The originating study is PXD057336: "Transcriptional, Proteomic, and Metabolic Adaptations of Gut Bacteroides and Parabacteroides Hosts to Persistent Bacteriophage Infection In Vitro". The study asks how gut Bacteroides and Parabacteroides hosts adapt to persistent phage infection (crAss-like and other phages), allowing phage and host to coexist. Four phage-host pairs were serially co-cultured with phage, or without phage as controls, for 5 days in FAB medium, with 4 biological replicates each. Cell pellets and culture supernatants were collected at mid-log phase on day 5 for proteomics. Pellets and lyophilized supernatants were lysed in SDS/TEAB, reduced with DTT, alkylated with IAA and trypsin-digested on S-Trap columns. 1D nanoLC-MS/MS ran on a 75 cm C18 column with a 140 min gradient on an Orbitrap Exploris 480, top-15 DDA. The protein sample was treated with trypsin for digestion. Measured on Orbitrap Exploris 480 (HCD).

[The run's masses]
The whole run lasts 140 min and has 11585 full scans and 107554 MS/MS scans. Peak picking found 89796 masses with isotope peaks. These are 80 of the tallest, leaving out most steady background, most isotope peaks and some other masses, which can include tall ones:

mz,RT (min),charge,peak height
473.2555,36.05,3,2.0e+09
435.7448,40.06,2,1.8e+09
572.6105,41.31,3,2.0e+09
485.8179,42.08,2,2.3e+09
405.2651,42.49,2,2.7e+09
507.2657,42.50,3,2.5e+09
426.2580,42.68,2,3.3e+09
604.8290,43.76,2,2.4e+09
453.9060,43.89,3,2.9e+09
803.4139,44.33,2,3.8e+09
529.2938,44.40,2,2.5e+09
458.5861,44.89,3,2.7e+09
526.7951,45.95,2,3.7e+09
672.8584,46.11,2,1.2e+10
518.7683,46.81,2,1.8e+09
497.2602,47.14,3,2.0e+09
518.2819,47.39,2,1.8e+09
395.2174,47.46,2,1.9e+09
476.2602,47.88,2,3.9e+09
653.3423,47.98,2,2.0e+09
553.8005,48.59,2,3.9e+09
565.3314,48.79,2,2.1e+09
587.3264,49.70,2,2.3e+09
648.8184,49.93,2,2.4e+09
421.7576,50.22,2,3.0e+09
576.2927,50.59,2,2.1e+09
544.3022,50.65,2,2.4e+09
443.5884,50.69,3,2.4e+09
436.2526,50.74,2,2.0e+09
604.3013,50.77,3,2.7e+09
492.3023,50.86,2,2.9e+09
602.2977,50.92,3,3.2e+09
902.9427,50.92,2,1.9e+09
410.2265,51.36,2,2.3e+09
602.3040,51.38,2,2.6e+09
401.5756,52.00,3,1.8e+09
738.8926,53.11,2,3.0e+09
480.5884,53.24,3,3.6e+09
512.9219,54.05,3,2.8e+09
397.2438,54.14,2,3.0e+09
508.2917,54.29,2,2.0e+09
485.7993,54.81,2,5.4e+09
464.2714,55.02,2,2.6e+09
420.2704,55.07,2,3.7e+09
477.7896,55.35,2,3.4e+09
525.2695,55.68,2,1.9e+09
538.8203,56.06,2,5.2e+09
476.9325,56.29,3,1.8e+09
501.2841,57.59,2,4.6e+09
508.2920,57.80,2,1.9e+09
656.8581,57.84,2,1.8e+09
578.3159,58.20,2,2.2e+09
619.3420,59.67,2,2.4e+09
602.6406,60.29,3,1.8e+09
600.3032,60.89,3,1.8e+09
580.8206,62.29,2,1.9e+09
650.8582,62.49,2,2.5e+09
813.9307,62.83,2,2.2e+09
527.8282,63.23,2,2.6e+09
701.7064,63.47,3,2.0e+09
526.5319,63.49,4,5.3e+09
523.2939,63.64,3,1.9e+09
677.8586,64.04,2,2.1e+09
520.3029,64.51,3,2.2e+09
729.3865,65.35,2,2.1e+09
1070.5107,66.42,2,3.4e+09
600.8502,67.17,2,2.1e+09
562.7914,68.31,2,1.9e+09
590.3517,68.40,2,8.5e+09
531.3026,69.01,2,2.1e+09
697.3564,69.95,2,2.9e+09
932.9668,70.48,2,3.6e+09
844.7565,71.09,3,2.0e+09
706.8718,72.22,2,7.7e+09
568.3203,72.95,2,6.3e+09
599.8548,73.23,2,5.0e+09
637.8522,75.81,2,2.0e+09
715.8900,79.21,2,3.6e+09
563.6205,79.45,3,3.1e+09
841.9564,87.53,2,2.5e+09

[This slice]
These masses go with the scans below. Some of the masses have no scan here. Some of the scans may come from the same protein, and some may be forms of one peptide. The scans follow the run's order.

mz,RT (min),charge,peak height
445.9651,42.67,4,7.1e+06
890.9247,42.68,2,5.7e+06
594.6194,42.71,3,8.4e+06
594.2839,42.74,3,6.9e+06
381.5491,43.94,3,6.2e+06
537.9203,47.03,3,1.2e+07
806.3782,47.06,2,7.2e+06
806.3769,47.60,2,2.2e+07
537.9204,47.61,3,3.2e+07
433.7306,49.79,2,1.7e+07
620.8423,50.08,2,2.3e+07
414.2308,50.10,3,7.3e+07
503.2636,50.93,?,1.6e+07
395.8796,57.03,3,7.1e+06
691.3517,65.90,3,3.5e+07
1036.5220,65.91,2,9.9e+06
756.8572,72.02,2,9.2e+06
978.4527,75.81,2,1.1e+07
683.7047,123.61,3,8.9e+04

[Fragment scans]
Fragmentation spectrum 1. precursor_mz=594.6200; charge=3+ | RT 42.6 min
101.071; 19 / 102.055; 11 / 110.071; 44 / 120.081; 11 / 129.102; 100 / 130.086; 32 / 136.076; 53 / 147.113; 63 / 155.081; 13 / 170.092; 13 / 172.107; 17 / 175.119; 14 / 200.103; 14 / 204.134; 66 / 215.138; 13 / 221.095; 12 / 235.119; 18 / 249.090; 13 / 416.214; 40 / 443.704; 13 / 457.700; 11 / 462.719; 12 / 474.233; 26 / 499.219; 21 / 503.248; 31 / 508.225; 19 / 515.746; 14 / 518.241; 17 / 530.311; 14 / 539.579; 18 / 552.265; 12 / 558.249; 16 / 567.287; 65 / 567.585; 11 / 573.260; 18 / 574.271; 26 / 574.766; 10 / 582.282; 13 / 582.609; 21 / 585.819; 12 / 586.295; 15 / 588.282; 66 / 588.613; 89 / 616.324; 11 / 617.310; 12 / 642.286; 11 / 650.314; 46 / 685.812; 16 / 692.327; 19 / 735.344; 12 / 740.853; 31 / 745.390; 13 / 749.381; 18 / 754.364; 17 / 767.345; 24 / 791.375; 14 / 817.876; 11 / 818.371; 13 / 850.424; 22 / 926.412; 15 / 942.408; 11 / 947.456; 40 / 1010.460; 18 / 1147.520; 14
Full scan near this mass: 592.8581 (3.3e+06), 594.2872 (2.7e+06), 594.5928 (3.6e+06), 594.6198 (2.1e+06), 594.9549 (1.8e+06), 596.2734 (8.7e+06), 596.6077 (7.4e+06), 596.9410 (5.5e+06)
Ranking:
1. QATPHVHC(cam)TVFSPDGK as its M+1 isotope 99%
Explained peaks: y1 at 147.11, y2 at 204.13, y4 at 416.21, y5 at 503.25, y6 at 650.31, y7 at 749.38, y8 at 850.42, y9 at 1010.46, y10 at 1147.52, y12++ at 692.33, y13++ at 740.85, y14++ at 791.38, b2 at 200.10, b15++ at 817.88, y1-H2O at 129.10, y1-NH3 at 130.09, b6-H2O at 616.32, b6-NH3 at 617.31, b7-NH3 at 754.36, b8-NH3++ at 457.70, b9-NH3++ at 508.23, a1 at 101.07, a2 at 172.11, precursor-H2O+++ at 588.28, precursor-NH3+++ at 588.61, internal PH at 235.12, imm. H at 110.07, imm. F at 120.08, b15++ M+1 at 818.37

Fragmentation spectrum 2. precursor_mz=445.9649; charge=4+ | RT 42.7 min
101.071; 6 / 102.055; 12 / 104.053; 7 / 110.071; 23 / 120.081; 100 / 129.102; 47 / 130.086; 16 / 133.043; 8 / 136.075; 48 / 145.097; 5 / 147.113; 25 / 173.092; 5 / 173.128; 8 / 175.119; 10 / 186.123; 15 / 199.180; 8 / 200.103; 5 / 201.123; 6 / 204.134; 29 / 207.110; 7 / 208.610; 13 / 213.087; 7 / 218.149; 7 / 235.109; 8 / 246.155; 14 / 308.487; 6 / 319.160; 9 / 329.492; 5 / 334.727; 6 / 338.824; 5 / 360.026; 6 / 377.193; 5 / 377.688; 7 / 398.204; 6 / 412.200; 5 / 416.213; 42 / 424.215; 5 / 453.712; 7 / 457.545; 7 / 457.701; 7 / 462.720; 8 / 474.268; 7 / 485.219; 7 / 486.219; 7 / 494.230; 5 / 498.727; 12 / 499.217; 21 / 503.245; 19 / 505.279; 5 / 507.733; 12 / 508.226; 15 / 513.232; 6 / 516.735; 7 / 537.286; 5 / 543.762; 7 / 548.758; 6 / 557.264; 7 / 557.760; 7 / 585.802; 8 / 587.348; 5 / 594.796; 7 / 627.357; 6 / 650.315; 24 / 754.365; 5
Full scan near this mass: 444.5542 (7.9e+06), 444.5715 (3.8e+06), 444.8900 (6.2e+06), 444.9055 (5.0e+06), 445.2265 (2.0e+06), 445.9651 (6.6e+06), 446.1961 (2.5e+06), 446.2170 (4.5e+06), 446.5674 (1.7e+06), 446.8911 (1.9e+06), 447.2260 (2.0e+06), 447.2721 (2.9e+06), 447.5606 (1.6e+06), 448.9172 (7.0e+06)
Ranking:
1. QATPHVHC(cam)TVFSPDGK 99%
Explained peaks: y1 at 147.11, y2 at 204.13, y3 at 319.16, y4 at 416.21, y4++ at 208.61, y5 at 503.25, y6 at 650.32, b2 at 200.10, b4 at 398.20, b9++ at 516.74, y1-H2O at 129.10, y1-NH3 at 130.09, y2-H2O at 186.12, y5-NH3 at 486.22, b7-NH3 at 754.37, b7-H2O++ at 377.19, b7-NH3++ at 377.69, b8-NH3++ at 457.70, b9-H2O++ at 507.73, b9-NH3++ at 508.23, b10-H2O++ at 557.26, b10-NH3++ at 557.76, a1 at 101.07, internal AT-CO at 145.10, internal AT at 173.09, internal TV-CO at 173.13, internal TV at 201.12, internal FS-CO at 207.11, internal PD at 213.09, internal FS at 235.11, imm. H at 110.07, imm. F at 120.08, imm. C(cam) at 133.04

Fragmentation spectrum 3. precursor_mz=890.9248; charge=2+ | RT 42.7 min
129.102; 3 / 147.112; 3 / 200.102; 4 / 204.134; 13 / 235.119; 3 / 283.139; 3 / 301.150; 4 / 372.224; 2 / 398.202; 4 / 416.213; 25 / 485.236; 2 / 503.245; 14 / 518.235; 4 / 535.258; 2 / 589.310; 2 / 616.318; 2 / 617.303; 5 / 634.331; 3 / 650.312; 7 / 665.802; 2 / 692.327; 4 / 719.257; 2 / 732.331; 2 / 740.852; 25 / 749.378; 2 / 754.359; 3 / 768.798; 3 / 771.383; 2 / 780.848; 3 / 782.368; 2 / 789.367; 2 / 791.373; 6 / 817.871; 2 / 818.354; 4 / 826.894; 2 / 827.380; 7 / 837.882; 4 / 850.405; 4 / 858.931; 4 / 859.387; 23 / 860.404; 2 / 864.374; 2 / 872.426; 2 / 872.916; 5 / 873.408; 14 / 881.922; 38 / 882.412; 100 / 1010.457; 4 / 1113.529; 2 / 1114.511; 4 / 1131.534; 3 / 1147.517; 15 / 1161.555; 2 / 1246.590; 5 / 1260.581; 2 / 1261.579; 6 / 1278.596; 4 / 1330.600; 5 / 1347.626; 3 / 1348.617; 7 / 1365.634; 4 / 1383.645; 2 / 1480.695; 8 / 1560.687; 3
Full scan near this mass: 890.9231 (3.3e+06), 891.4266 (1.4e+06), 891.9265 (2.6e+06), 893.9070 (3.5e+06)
Same neutral mass as scan 2, in a different charge state and at about the same time. The peaks in common include that scan's b2, b4, y1, y2, y4, y5 and y6.
Ranking:
1. QATPHVHC(cam)TVFSPDGK 99%
Explained peaks: y1 at 147.11, y2 at 204.13, y4 at 416.21, y5 at 503.25, y6 at 650.31, y7 at 749.38, y9 at 1010.46, y10 at 1147.52, y11 at 1246.59, y12 at 1383.65, y12++ at 692.33, y13 at 1480.70, y13++ at 740.85, y14++ at 791.37, y15++ at 826.89, b2 at 200.10, b3 at 301.15, b4 at 398.20, b5 at 535.26, b6 at 634.33, b7 at 771.38, b10 at 1131.53, b11 at 1278.60, b12 at 1365.63, b14++ at 789.37, b15++ at 817.87, y1-H2O at 129.10, y5-H2O at 485.24, y14-H2O++ at 782.37, b3-H2O at 283.14, b5-NH3 at 518.24, b6-H2O at 616.32, b6-NH3 at 617.30, b7-NH3 at 754.36, b10-H2O at 1113.53, b10-NH3 at 1114.51, b11-H2O at 1260.58, b11-NH3 at 1261.58, b12-H2O at 1347.63, b12-NH3 at 1348.62, b14-NH3 at 1560.69, b14-NH3++ at 780.85, precursor-H2O++ at 881.92, precursor-NH3++ at 882.41, internal PH at 235.12

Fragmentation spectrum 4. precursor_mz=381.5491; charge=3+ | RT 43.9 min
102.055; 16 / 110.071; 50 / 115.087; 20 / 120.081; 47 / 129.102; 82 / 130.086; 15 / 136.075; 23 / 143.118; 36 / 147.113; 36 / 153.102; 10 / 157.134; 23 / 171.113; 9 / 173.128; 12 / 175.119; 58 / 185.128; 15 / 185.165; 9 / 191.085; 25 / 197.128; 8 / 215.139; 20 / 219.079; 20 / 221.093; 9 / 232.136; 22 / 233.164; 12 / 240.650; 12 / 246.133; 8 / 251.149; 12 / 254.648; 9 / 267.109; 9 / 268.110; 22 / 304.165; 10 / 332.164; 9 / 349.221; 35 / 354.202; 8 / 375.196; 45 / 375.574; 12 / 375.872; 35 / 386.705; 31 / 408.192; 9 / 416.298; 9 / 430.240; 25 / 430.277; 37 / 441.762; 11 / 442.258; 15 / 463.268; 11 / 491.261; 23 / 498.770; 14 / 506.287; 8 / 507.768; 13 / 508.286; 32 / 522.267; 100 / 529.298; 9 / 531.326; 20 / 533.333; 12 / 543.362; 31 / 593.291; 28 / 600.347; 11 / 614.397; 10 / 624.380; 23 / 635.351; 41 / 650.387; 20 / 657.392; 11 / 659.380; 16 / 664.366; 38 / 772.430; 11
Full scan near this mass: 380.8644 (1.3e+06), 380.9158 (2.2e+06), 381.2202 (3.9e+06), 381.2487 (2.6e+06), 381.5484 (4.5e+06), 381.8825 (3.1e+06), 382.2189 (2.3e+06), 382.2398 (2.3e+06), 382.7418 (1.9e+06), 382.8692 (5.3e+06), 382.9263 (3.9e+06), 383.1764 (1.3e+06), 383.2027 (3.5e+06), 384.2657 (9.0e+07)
Ranking:
1. KEIHLFAER 99%
Explained peaks: y1 at 175.12, y2 at 304.17, y3 at 375.20, y4 at 522.27, y5 at 635.35, y6++ at 386.71, y8++ at 507.77, b4 at 508.29, b4++ at 254.65, y8-H2O++ at 498.77, b3-NH3 at 354.20, b4-NH3 at 491.26, b4-NH3++ at 246.13, precursor-NH3+++ at 375.87, imm. E at 102.06, imm. H at 110.07, imm. F at 120.08
Likely also present: M(ox)AIAIAR [z=2] - b2 at 219.08, b3 at 332.16, y4 at 430.28, y5 at 543.36, y6 at 614.40

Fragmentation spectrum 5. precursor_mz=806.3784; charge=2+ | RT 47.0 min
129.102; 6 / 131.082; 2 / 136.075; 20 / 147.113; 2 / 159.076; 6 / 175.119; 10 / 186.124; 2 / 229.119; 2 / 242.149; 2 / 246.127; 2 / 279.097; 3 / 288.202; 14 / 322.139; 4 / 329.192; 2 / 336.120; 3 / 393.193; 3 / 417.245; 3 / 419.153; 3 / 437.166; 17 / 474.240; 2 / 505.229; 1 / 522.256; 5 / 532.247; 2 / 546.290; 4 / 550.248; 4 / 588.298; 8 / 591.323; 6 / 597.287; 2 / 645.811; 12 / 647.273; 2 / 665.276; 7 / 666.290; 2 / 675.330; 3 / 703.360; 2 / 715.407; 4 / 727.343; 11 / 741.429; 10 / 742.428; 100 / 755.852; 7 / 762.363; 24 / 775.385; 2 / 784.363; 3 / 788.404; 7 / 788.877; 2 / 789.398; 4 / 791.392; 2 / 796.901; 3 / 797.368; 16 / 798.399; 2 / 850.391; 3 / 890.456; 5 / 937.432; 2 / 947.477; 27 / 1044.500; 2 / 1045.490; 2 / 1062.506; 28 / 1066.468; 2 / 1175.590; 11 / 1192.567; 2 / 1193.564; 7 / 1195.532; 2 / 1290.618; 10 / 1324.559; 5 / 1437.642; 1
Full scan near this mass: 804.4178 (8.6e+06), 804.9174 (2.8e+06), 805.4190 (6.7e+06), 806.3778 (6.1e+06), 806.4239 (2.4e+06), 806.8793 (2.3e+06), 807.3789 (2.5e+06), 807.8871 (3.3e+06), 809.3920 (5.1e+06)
Ranking:
1. TGYDLEGKSEDEIR 90%
2. TGYDLEGKSDEEIR 5%
Two adjacent residues could be the other way round.
Explained peaks for the leading candidate: y1 at 175.12, y2 at 288.20, y3 at 417.25, y9 at 1062.51, y10 at 1175.59, y10++ at 588.30, y11 at 1290.62, y11++ at 645.81, y12++ at 727.34, y13++ at 755.85, b2 at 159.08, b3 at 322.14, b4 at 437.17, b5 at 550.25, b12 at 1324.56, b13 at 1437.64, y9-H2O at 1044.50, b4-H2O at 419.15, a2 at 131.08, a5 at 522.26, precursor-H2O++ at 797.37, internal GK at 186.12, internal DL at 229.12, internal YD at 279.10, internal GYD at 336.12, imm. Y at 136.08

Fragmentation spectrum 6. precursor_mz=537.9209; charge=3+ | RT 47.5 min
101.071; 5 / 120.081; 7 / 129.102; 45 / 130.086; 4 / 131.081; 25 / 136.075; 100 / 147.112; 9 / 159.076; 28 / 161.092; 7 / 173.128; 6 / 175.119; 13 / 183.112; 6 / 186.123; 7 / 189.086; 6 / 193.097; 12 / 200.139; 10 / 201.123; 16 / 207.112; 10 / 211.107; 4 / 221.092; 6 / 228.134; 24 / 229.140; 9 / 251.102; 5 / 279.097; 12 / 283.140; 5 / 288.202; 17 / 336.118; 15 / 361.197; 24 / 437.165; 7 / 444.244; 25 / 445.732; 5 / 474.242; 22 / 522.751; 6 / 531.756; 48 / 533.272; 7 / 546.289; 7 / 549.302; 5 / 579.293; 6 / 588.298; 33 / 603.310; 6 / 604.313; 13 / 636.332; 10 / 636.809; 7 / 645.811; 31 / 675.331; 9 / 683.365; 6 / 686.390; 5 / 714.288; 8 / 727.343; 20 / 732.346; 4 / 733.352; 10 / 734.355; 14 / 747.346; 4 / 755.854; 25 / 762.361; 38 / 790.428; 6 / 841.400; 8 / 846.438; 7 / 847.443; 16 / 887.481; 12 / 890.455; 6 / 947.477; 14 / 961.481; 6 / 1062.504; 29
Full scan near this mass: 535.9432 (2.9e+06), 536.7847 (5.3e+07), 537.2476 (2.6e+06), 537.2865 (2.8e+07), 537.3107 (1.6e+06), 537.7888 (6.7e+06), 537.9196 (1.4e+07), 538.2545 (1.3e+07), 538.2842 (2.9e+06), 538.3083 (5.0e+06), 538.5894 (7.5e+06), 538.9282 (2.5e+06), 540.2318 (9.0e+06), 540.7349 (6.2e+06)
The same neutral mass as scan 5, in a different charge state and at about the same time. The peaks in common include that scan's b4, y1, y2, y9, y10++, y11++, y12++ and y13++.
Ranking:
1. TGYDLEGKSEDEIR 98%
Explained peaks: y1 at 175.12, y2 at 288.20, y9 at 1062.50, y9++ at 531.76, y10++ at 588.30, y11++ at 645.81, y12++ at 727.34, y13++ at 755.85, b2 at 159.08, b4 at 437.17, y9-H2O++ at 522.75, y10-H2O++ at 579.29, y11-H2O++ at 636.81, y13-NH3++ at 747.35, a2 at 131.08, internal GK at 186.12, internal GY-CO at 193.10, internal GY at 221.09, internal YD-CO at 251.10, internal YD at 279.10, internal GYD at 336.12, imm. Y at 136.08

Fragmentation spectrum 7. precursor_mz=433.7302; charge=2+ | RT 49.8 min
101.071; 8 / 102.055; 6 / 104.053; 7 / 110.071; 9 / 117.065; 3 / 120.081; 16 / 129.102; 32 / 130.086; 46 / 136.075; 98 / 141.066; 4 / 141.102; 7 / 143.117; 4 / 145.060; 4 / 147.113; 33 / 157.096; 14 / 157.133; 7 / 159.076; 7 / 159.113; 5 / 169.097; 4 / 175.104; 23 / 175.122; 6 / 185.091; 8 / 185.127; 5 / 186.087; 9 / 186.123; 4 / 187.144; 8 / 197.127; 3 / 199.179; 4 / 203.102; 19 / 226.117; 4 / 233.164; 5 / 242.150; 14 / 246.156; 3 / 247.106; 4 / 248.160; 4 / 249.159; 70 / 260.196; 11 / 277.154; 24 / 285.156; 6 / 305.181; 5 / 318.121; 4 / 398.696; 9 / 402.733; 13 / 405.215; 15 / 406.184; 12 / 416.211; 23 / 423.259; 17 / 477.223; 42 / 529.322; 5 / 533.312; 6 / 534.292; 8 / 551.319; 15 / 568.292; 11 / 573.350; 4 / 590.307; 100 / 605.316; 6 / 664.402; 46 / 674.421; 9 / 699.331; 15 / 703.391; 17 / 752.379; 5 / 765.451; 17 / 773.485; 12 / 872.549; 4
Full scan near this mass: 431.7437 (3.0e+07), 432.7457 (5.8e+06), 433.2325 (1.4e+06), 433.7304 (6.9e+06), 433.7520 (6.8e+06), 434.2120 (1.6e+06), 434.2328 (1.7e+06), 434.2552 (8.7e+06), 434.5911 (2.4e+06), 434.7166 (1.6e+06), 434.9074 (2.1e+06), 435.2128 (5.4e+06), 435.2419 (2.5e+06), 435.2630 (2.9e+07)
Ranking:
1. YLLAAC(cam)R 99%
Explained peaks: y3 at 406.18, y4 at 477.22, y5 at 590.31, y6 at 703.39, b2 at 277.15, y2-NH3 at 318.12, a2 at 249.16, imm. Y at 136.08

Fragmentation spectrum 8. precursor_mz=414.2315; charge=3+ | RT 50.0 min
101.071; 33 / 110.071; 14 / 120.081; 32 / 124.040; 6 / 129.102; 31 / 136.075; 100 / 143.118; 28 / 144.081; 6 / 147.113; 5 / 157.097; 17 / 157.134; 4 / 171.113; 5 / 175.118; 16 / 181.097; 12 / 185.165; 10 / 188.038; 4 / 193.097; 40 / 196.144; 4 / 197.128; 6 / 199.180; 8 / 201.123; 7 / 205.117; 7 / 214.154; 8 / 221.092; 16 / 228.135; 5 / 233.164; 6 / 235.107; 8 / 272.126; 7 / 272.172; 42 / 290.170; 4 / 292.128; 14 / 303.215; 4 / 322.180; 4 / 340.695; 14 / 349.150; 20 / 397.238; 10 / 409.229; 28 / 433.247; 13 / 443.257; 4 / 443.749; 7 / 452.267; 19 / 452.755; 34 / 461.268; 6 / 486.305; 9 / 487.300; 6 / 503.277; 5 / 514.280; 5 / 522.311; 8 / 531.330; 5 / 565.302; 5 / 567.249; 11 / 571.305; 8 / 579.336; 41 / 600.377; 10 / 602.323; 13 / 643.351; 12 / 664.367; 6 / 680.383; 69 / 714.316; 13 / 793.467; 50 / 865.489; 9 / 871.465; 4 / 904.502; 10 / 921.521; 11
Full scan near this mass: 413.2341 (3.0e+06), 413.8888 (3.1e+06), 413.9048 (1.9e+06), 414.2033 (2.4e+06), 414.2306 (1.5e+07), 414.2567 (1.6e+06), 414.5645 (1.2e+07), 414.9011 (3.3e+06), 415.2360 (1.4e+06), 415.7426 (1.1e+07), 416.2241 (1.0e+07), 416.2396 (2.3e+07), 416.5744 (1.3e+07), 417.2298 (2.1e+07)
Ranking:
1. VGYQLTGIHPR 99%
Explained peaks: y1 at 175.12, y2 at 272.17, y3 at 409.23, y3++ at 205.12, y4 at 522.31, y5 at 579.34, y5++ at 290.17, y6 at 680.38, y6++ at 340.70, y7 at 793.47, y7++ at 397.24, y8 at 921.52, y8++ at 461.27, y10++ at 571.31, b2 at 157.10, y8-NH3 at 904.50, y8-H2O++ at 452.27, y8-NH3++ at 452.76, a2 at 129.10, internal GI-CO at 143.12, internal GI at 171.11, internal GY-CO at 193.10, internal GY at 221.09, internal YQ at 292.13, internal GYQ at 349.15, imm. Q at 101.07, imm. H at 110.07, imm. Y at 136.08

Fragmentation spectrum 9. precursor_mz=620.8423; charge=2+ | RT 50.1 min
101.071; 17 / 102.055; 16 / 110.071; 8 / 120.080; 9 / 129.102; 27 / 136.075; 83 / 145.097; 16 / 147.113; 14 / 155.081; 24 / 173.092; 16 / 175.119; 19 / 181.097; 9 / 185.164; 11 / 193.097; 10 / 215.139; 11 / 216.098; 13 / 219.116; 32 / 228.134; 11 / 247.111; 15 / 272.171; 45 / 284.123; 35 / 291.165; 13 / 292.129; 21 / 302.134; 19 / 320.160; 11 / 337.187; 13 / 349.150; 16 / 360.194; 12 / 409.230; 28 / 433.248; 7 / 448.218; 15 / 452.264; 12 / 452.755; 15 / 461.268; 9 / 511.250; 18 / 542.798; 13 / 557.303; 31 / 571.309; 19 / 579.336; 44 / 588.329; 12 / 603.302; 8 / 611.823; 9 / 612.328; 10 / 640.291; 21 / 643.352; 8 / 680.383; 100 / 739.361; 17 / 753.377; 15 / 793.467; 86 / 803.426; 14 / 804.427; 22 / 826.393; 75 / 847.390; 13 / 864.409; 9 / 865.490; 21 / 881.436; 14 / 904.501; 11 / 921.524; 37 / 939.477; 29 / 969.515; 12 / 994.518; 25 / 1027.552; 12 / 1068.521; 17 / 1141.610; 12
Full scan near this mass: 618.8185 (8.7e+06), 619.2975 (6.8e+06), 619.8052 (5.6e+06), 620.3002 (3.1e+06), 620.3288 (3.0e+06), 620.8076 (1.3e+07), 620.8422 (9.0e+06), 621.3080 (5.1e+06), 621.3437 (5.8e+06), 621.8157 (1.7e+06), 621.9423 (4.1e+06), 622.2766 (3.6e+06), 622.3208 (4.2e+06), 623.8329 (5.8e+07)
The same neutral mass as scan 8, at another charge and at about the same time. Shared peaks include that scan's y2, y3, y5, y6, y7, y8, y8++ and y10++.
Ranking:
1. VGYQLTGIHPR 99%
Explained peaks: y1 at 175.12, y2 at 272.17, y3 at 409.23, y5 at 579.34, y6 at 680.38, y7 at 793.47, y8 at 921.52, y8++ at 461.27, y9++ at 542.80, y10 at 1141.61, y10++ at 571.31, b3 at 320.16, b4 at 448.22, b9 at 969.52, y8-NH3 at 904.50, y8-H2O++ at 452.26, y8-NH3++ at 452.76, a2 at 129.10, precursor-NH3++ at 612.33, internal LT at 215.14, internal YQ at 292.13, internal GYQ at 349.15, imm. Q at 101.07, imm. H at 110.07, imm. Y at 136.08
Likely also present: ATEISVEGYSGK [z=2] - y1 at 147.11, b2 at 173.09, y3 at 291.17, b3 at 302.13, y5 at 511.25, y6 at 640.29, y7 at 739.36, y8 at 826.39, y9 at 939.48, y10 at 1068.52

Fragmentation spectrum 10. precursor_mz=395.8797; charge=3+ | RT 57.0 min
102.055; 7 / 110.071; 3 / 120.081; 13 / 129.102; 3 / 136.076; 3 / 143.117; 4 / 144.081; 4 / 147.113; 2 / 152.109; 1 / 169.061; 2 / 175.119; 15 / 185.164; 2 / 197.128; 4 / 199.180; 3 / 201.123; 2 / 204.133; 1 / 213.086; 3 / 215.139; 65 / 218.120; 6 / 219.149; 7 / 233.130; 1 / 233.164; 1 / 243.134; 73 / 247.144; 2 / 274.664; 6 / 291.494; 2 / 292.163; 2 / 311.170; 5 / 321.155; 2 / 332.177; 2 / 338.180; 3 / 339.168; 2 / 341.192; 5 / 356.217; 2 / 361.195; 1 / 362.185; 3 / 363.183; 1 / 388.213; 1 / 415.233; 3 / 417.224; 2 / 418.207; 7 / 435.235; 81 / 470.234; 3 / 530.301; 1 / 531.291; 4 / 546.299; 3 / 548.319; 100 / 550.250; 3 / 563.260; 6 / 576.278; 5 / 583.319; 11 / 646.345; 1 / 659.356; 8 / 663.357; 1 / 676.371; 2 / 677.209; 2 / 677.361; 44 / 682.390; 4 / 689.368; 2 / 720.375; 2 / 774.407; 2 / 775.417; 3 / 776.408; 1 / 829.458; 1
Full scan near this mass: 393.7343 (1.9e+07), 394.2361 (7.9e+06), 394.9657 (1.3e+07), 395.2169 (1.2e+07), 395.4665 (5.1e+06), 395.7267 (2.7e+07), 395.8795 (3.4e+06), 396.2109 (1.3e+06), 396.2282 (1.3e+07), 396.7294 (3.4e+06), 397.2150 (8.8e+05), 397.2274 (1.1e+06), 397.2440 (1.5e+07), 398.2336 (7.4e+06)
Ranking:
1. EGGLFVLEHGK 90%
Explained peaks: y1 at 147.11, y2 at 204.13, y3 at 341.19, y4 at 470.23, y5 at 583.32, y5++ at 292.16, y6 at 682.39, y7 at 829.46, y7++ at 415.23, y1-H2O at 129.10, b2-H2O at 169.06, b4-H2O at 339.17, a1 at 102.06, imm. H at 110.07, imm. F at 120.08

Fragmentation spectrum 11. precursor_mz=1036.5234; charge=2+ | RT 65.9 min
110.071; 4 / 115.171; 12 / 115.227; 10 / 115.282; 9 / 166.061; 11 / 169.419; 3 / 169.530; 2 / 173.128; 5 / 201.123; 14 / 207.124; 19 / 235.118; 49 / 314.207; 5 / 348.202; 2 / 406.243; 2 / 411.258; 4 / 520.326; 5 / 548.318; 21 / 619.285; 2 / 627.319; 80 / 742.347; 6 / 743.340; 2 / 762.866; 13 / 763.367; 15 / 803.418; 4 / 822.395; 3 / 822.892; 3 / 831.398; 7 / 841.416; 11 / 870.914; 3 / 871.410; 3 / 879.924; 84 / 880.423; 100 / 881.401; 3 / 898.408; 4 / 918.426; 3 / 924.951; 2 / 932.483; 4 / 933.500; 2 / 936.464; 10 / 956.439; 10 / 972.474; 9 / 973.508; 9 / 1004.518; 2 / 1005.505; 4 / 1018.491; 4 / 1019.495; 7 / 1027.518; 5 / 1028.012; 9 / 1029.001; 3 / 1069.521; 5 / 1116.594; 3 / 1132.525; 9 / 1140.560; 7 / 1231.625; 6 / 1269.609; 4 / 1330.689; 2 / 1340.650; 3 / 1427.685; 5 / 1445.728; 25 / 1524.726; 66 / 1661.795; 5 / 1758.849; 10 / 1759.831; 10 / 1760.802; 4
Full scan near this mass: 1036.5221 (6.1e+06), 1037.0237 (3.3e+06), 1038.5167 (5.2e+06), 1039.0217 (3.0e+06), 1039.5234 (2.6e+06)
Ranking:
1. SIIPHPSAEAIDVDPNSGPR 99%
Explained peaks: y6 at 627.32, y7 at 742.35, y8 at 841.42, y9 at 956.44, y10 at 1069.52, y11 at 1140.56, y12 at 1269.61, y13 at 1340.65, y14 at 1427.69, y15 at 1524.73, y15++ at 762.87, y16 at 1661.80, y16++ at 831.40, y17 at 1758.85, y17++ at 879.92, y18++ at 936.46, b2 at 201.12, b3 at 314.21, b4 at 411.26, b5 at 548.32, b9 at 932.48, b11 at 1116.59, b12 at 1231.63, b13 at 1330.69, b14 at 1445.73, y16-H2O++ at 822.40, y16-NH3++ at 822.89, y17-H2O++ at 870.91, y17-NH3++ at 871.41, a2 at 173.13, a5 at 520.33, precursor-H2O++ at 1027.52, precursor-NH3++ at 1028.01, internal PH-CO at 207.12, internal PH at 235.12, internal IPH at 348.20, internal PHPSAE at 619.29, imm. H at 110.07, y15++ M+1 at 763.37, y17++ M+1 at 880.42

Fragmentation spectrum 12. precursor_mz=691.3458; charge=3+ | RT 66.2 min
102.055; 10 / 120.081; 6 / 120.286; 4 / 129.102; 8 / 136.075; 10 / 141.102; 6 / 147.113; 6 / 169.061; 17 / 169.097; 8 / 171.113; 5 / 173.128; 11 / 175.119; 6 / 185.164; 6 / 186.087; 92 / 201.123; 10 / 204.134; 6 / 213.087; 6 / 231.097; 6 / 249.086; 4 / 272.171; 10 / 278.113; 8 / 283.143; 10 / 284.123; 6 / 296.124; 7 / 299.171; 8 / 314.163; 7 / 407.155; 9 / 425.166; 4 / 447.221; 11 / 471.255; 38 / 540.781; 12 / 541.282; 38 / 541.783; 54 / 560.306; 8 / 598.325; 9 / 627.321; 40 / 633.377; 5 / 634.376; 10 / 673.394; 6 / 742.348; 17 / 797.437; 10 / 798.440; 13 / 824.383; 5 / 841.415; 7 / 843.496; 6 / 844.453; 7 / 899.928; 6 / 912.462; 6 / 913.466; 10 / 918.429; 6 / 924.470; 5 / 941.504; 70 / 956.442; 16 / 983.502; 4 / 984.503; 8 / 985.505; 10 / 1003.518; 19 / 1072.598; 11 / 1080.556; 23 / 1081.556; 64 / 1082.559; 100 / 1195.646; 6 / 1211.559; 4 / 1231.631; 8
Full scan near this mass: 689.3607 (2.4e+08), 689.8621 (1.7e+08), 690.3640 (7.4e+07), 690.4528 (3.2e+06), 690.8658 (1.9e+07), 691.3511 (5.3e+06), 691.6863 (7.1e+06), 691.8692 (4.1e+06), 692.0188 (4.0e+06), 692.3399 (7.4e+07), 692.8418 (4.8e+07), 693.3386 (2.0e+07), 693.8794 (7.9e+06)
Same neutral mass as scan 11, at another charge and at about the same time. Recurring here: that scan's b2, b12, y6, y7, y8 and y9.
Ranking:
1. SIIPHPSAEAIDVDPNSGPR 90%
Explained peaks: y1 at 175.12, y2 at 272.17, y6 at 627.32, y6++ at 314.16, y7 at 742.35, y8 at 841.42, y9 at 956.44, b2 at 201.12, b10 at 1003.52, b12 at 1231.63, y8-NH3 at 824.38, b10-H2O at 985.51, a2 at 173.13, imm. E at 102.06

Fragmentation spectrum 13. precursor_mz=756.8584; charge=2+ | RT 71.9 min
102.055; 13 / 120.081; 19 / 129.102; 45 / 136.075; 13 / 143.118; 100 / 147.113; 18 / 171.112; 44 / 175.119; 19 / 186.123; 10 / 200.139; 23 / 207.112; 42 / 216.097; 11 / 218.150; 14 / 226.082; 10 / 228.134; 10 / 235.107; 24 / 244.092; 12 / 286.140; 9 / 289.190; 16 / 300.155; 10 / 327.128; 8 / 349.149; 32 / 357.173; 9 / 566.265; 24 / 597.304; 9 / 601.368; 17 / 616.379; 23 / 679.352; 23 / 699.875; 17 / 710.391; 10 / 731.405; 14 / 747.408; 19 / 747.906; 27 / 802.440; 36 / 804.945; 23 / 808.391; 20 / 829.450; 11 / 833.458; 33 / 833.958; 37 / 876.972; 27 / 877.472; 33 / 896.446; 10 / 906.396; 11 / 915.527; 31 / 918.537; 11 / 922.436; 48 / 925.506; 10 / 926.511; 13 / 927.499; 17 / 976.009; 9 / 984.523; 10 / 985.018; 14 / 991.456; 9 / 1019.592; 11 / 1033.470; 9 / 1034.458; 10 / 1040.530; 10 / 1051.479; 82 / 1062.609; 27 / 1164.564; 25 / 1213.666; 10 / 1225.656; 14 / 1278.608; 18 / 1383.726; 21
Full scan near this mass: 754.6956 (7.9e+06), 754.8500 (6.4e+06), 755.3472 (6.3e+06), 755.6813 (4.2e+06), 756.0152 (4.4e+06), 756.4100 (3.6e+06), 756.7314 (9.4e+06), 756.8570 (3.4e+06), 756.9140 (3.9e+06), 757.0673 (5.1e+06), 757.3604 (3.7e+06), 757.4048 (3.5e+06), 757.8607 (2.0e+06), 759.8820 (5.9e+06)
Ranking:
1. SFNIENEINNYR 99%
Explained peaks: y1 at 175.12, y4 at 566.27, y5 at 679.35, y6 at 808.39, y7 at 922.44, y8 at 1051.48, y9 at 1164.56, y10 at 1278.61, b2 at 235.11, b3 at 349.15, y8-H2O at 1033.47, y8-NH3 at 1034.46, a2 at 207.11, internal NIE at 357.17, imm. E at 102.06, imm. F at 120.08, imm. Y at 136.08
Likely also present: KGTYFLADTLINR [z=2] - b2 at 186.12, b5 at 597.30, y5 at 616.38, b6 at 710.39, y6 at 731.41, y7 at 802.44, b8 at 896.45, y8 at 915.53, y10 at 1225.66, y12 at 1383.73

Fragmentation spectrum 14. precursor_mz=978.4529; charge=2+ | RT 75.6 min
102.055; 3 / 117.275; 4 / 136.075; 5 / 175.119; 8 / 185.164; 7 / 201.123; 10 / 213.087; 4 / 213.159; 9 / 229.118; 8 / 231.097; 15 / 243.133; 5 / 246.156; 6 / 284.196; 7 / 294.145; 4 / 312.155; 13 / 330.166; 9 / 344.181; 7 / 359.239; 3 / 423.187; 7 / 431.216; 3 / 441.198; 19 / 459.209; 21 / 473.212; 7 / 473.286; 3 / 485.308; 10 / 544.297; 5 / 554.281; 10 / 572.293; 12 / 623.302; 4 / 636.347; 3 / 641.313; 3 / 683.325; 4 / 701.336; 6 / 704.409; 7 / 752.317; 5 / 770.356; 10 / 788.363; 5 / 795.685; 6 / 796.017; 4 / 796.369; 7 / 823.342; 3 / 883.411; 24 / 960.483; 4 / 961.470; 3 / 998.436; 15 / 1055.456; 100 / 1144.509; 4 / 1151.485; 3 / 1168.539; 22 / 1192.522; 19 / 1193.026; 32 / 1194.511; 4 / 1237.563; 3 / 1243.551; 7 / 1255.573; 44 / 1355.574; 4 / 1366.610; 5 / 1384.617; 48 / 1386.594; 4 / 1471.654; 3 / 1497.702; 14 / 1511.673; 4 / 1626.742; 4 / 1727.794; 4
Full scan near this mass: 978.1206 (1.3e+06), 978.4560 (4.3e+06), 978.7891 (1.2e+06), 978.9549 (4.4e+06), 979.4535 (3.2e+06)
Ranking:
1. EVTEIESIGDSC(cam)YNLAR 99%
Explained peaks: y1 at 175.12, y2 at 246.16, y3 at 359.24, y4 at 473.29, y5 at 636.35, y6 at 796.37, y7 at 883.41, y8 at 998.44, y9 at 1055.46, y10 at 1168.54, y11 at 1255.57, y12 at 1384.62, y13 at 1497.70, y14 at 1626.74, y15 at 1727.79, b2 at 229.12, b3 at 330.17, b4 at 459.21, b5 at 572.29, b6 at 701.34, b7 at 788.36, y11-H2O at 1237.56, y12-H2O at 1366.61, b3-H2O at 312.16, b4-H2O at 441.20, b5-H2O at 554.28, b6-H2O at 683.33, b7-H2O at 770.36, a1 at 102.06, a2 at 201.12, a4 at 431.22, a5 at 544.30, internal TE-H2O at 213.09, internal TE at 231.10, internal EI at 243.13, internal TEI at 344.18, imm. Y at 136.08

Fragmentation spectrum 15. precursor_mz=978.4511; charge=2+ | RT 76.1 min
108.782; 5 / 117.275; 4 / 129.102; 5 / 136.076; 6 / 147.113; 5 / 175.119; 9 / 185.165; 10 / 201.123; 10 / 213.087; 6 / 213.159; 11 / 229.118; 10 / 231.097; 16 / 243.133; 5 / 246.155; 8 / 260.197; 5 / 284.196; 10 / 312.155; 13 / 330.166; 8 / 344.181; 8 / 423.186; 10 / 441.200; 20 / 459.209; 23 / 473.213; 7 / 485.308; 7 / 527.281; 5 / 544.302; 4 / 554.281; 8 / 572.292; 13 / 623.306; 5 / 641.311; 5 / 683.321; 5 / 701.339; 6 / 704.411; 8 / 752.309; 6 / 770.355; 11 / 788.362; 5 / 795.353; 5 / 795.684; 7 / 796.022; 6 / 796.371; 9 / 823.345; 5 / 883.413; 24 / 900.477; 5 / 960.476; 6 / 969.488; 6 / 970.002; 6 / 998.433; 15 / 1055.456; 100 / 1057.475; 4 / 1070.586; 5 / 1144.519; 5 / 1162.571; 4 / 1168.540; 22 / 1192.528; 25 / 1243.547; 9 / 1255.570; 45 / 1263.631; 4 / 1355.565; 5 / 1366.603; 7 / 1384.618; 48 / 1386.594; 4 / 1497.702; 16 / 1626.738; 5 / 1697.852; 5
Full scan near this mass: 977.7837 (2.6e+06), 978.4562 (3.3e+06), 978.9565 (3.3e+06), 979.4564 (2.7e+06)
Same precursor as scan 14 and at about the same time. Shared peaks include scan 14's y7, y8, y9, y10, y11, y12, y13 and y14.
Ranking:
1. EVTEIESIGDSC(cam)YNLAR 99%
Explained peaks: y1 at 175.12, y2 at 246.16, y6 at 796.37, y7 at 883.41, y8 at 998.43, y9 at 1055.46, y10 at 1168.54, y11 at 1255.57, y12 at 1384.62, y13 at 1497.70, y14 at 1626.74, b2 at 229.12, b3 at 330.17, b4 at 459.21, b5 at 572.29, b6 at 701.34, b7 at 788.36, y12-H2O at 1366.60, b3-H2O at 312.16, b4-H2O at 441.20, b5-H2O at 554.28, b6-H2O at 683.32, b7-H2O at 770.36, a2 at 201.12, internal TE-H2O at 213.09, internal TE at 231.10, internal EI at 243.13, internal TEI at 344.18, imm. Y at 136.08

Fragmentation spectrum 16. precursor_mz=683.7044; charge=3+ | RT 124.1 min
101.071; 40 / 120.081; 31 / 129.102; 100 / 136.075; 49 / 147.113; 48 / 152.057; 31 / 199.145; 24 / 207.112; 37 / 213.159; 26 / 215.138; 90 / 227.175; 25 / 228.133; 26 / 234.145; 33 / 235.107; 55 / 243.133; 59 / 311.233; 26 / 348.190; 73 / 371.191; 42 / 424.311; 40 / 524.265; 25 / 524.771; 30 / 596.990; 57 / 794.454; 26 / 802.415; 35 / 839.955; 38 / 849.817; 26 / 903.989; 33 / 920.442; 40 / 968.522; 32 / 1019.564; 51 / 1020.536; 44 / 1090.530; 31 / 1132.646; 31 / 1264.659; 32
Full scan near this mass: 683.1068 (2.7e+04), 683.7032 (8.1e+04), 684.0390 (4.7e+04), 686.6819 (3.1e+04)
Ranking: none found

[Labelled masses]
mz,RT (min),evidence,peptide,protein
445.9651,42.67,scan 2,QATPHVHC(cam)TVFSPDGK,6-phosphogluconolactonase (A0A6N2XCU6)
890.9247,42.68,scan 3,QATPHVHC(cam)TVFSPDGK,6-phosphogluconolactonase (A0A6N2XCU6)
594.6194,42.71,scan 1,QATPHVHC(cam)TVFSPDGK as its M+1 isotope,6-phosphogluconolactonase (A0A6N2XCU6)
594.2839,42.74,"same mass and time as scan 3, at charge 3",QATPHVHC(cam)TVFSPDGK,6-phosphogluconolactonase (A0A6N2XCU6)
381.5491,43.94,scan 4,KEIHLFAER,Na/Pi cotransporter family protein (A0A412Y7I4)
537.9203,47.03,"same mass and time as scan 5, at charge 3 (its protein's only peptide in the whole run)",TGYDLEGKSEDEIR,lysS (rests on one peptide)
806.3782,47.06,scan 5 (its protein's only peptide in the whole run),TGYDLEGKSEDEIR,lysS (rests on one peptide)
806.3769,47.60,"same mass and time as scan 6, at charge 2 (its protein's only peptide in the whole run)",TGYDLEGKSEDEIR,lysS (rests on one peptide)
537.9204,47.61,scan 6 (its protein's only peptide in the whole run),TGYDLEGKSEDEIR,lysS (rests on one peptide)
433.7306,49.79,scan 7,YLLAAC(cam)R,6-phosphogluconolactonase (A0A6N2XCU6)
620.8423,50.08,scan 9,VGYQLTGIHPR,6-phosphogluconolactonase (A0A6N2XCU6)
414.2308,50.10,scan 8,VGYQLTGIHPR,6-phosphogluconolactonase (A0A6N2XCU6)
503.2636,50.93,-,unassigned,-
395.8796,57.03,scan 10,EGGLFVLEHGK,16S rRNA (Guanine(966)-N(2))-methyltransferase RsmD (A0A412XWA5)
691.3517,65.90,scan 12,SIIPHPSAEAIDVDPNSGPR,6-phosphogluconolactonase (A0A6N2XCU6)
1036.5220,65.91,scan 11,SIIPHPSAEAIDVDPNSGPR,6-phosphogluconolactonase (A0A6N2XCU6)
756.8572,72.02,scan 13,SFNIENEINNYR,Na/Pi cotransporter family protein (A0A412Y7I4)
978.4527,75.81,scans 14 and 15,EVTEIESIGDSC(cam)YNLAR,Na/Pi cotransporter family protein (A0A412Y7I4)
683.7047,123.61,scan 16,unassigned,-

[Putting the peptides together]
- Scans 1, 2, 3, 7, 8, 9, 11 and 12: 4 peptides of 6-phosphogluconolactonase (pgl_5, A0A6N2XCU6, Bacteroides intestinalis). These scans cover residues 169-184, 205-224, 309-319 and 329-335 of its 371 residues.
- Scans 4, 13, 14 and 15: 3 peptides of Na/Pi cotransporter family protein (DWW10_12300, A0A412Y7I4, Bacteroides intestinalis). These scans cover residues 358-366, 433-449 and 500-511 of its 565 residues.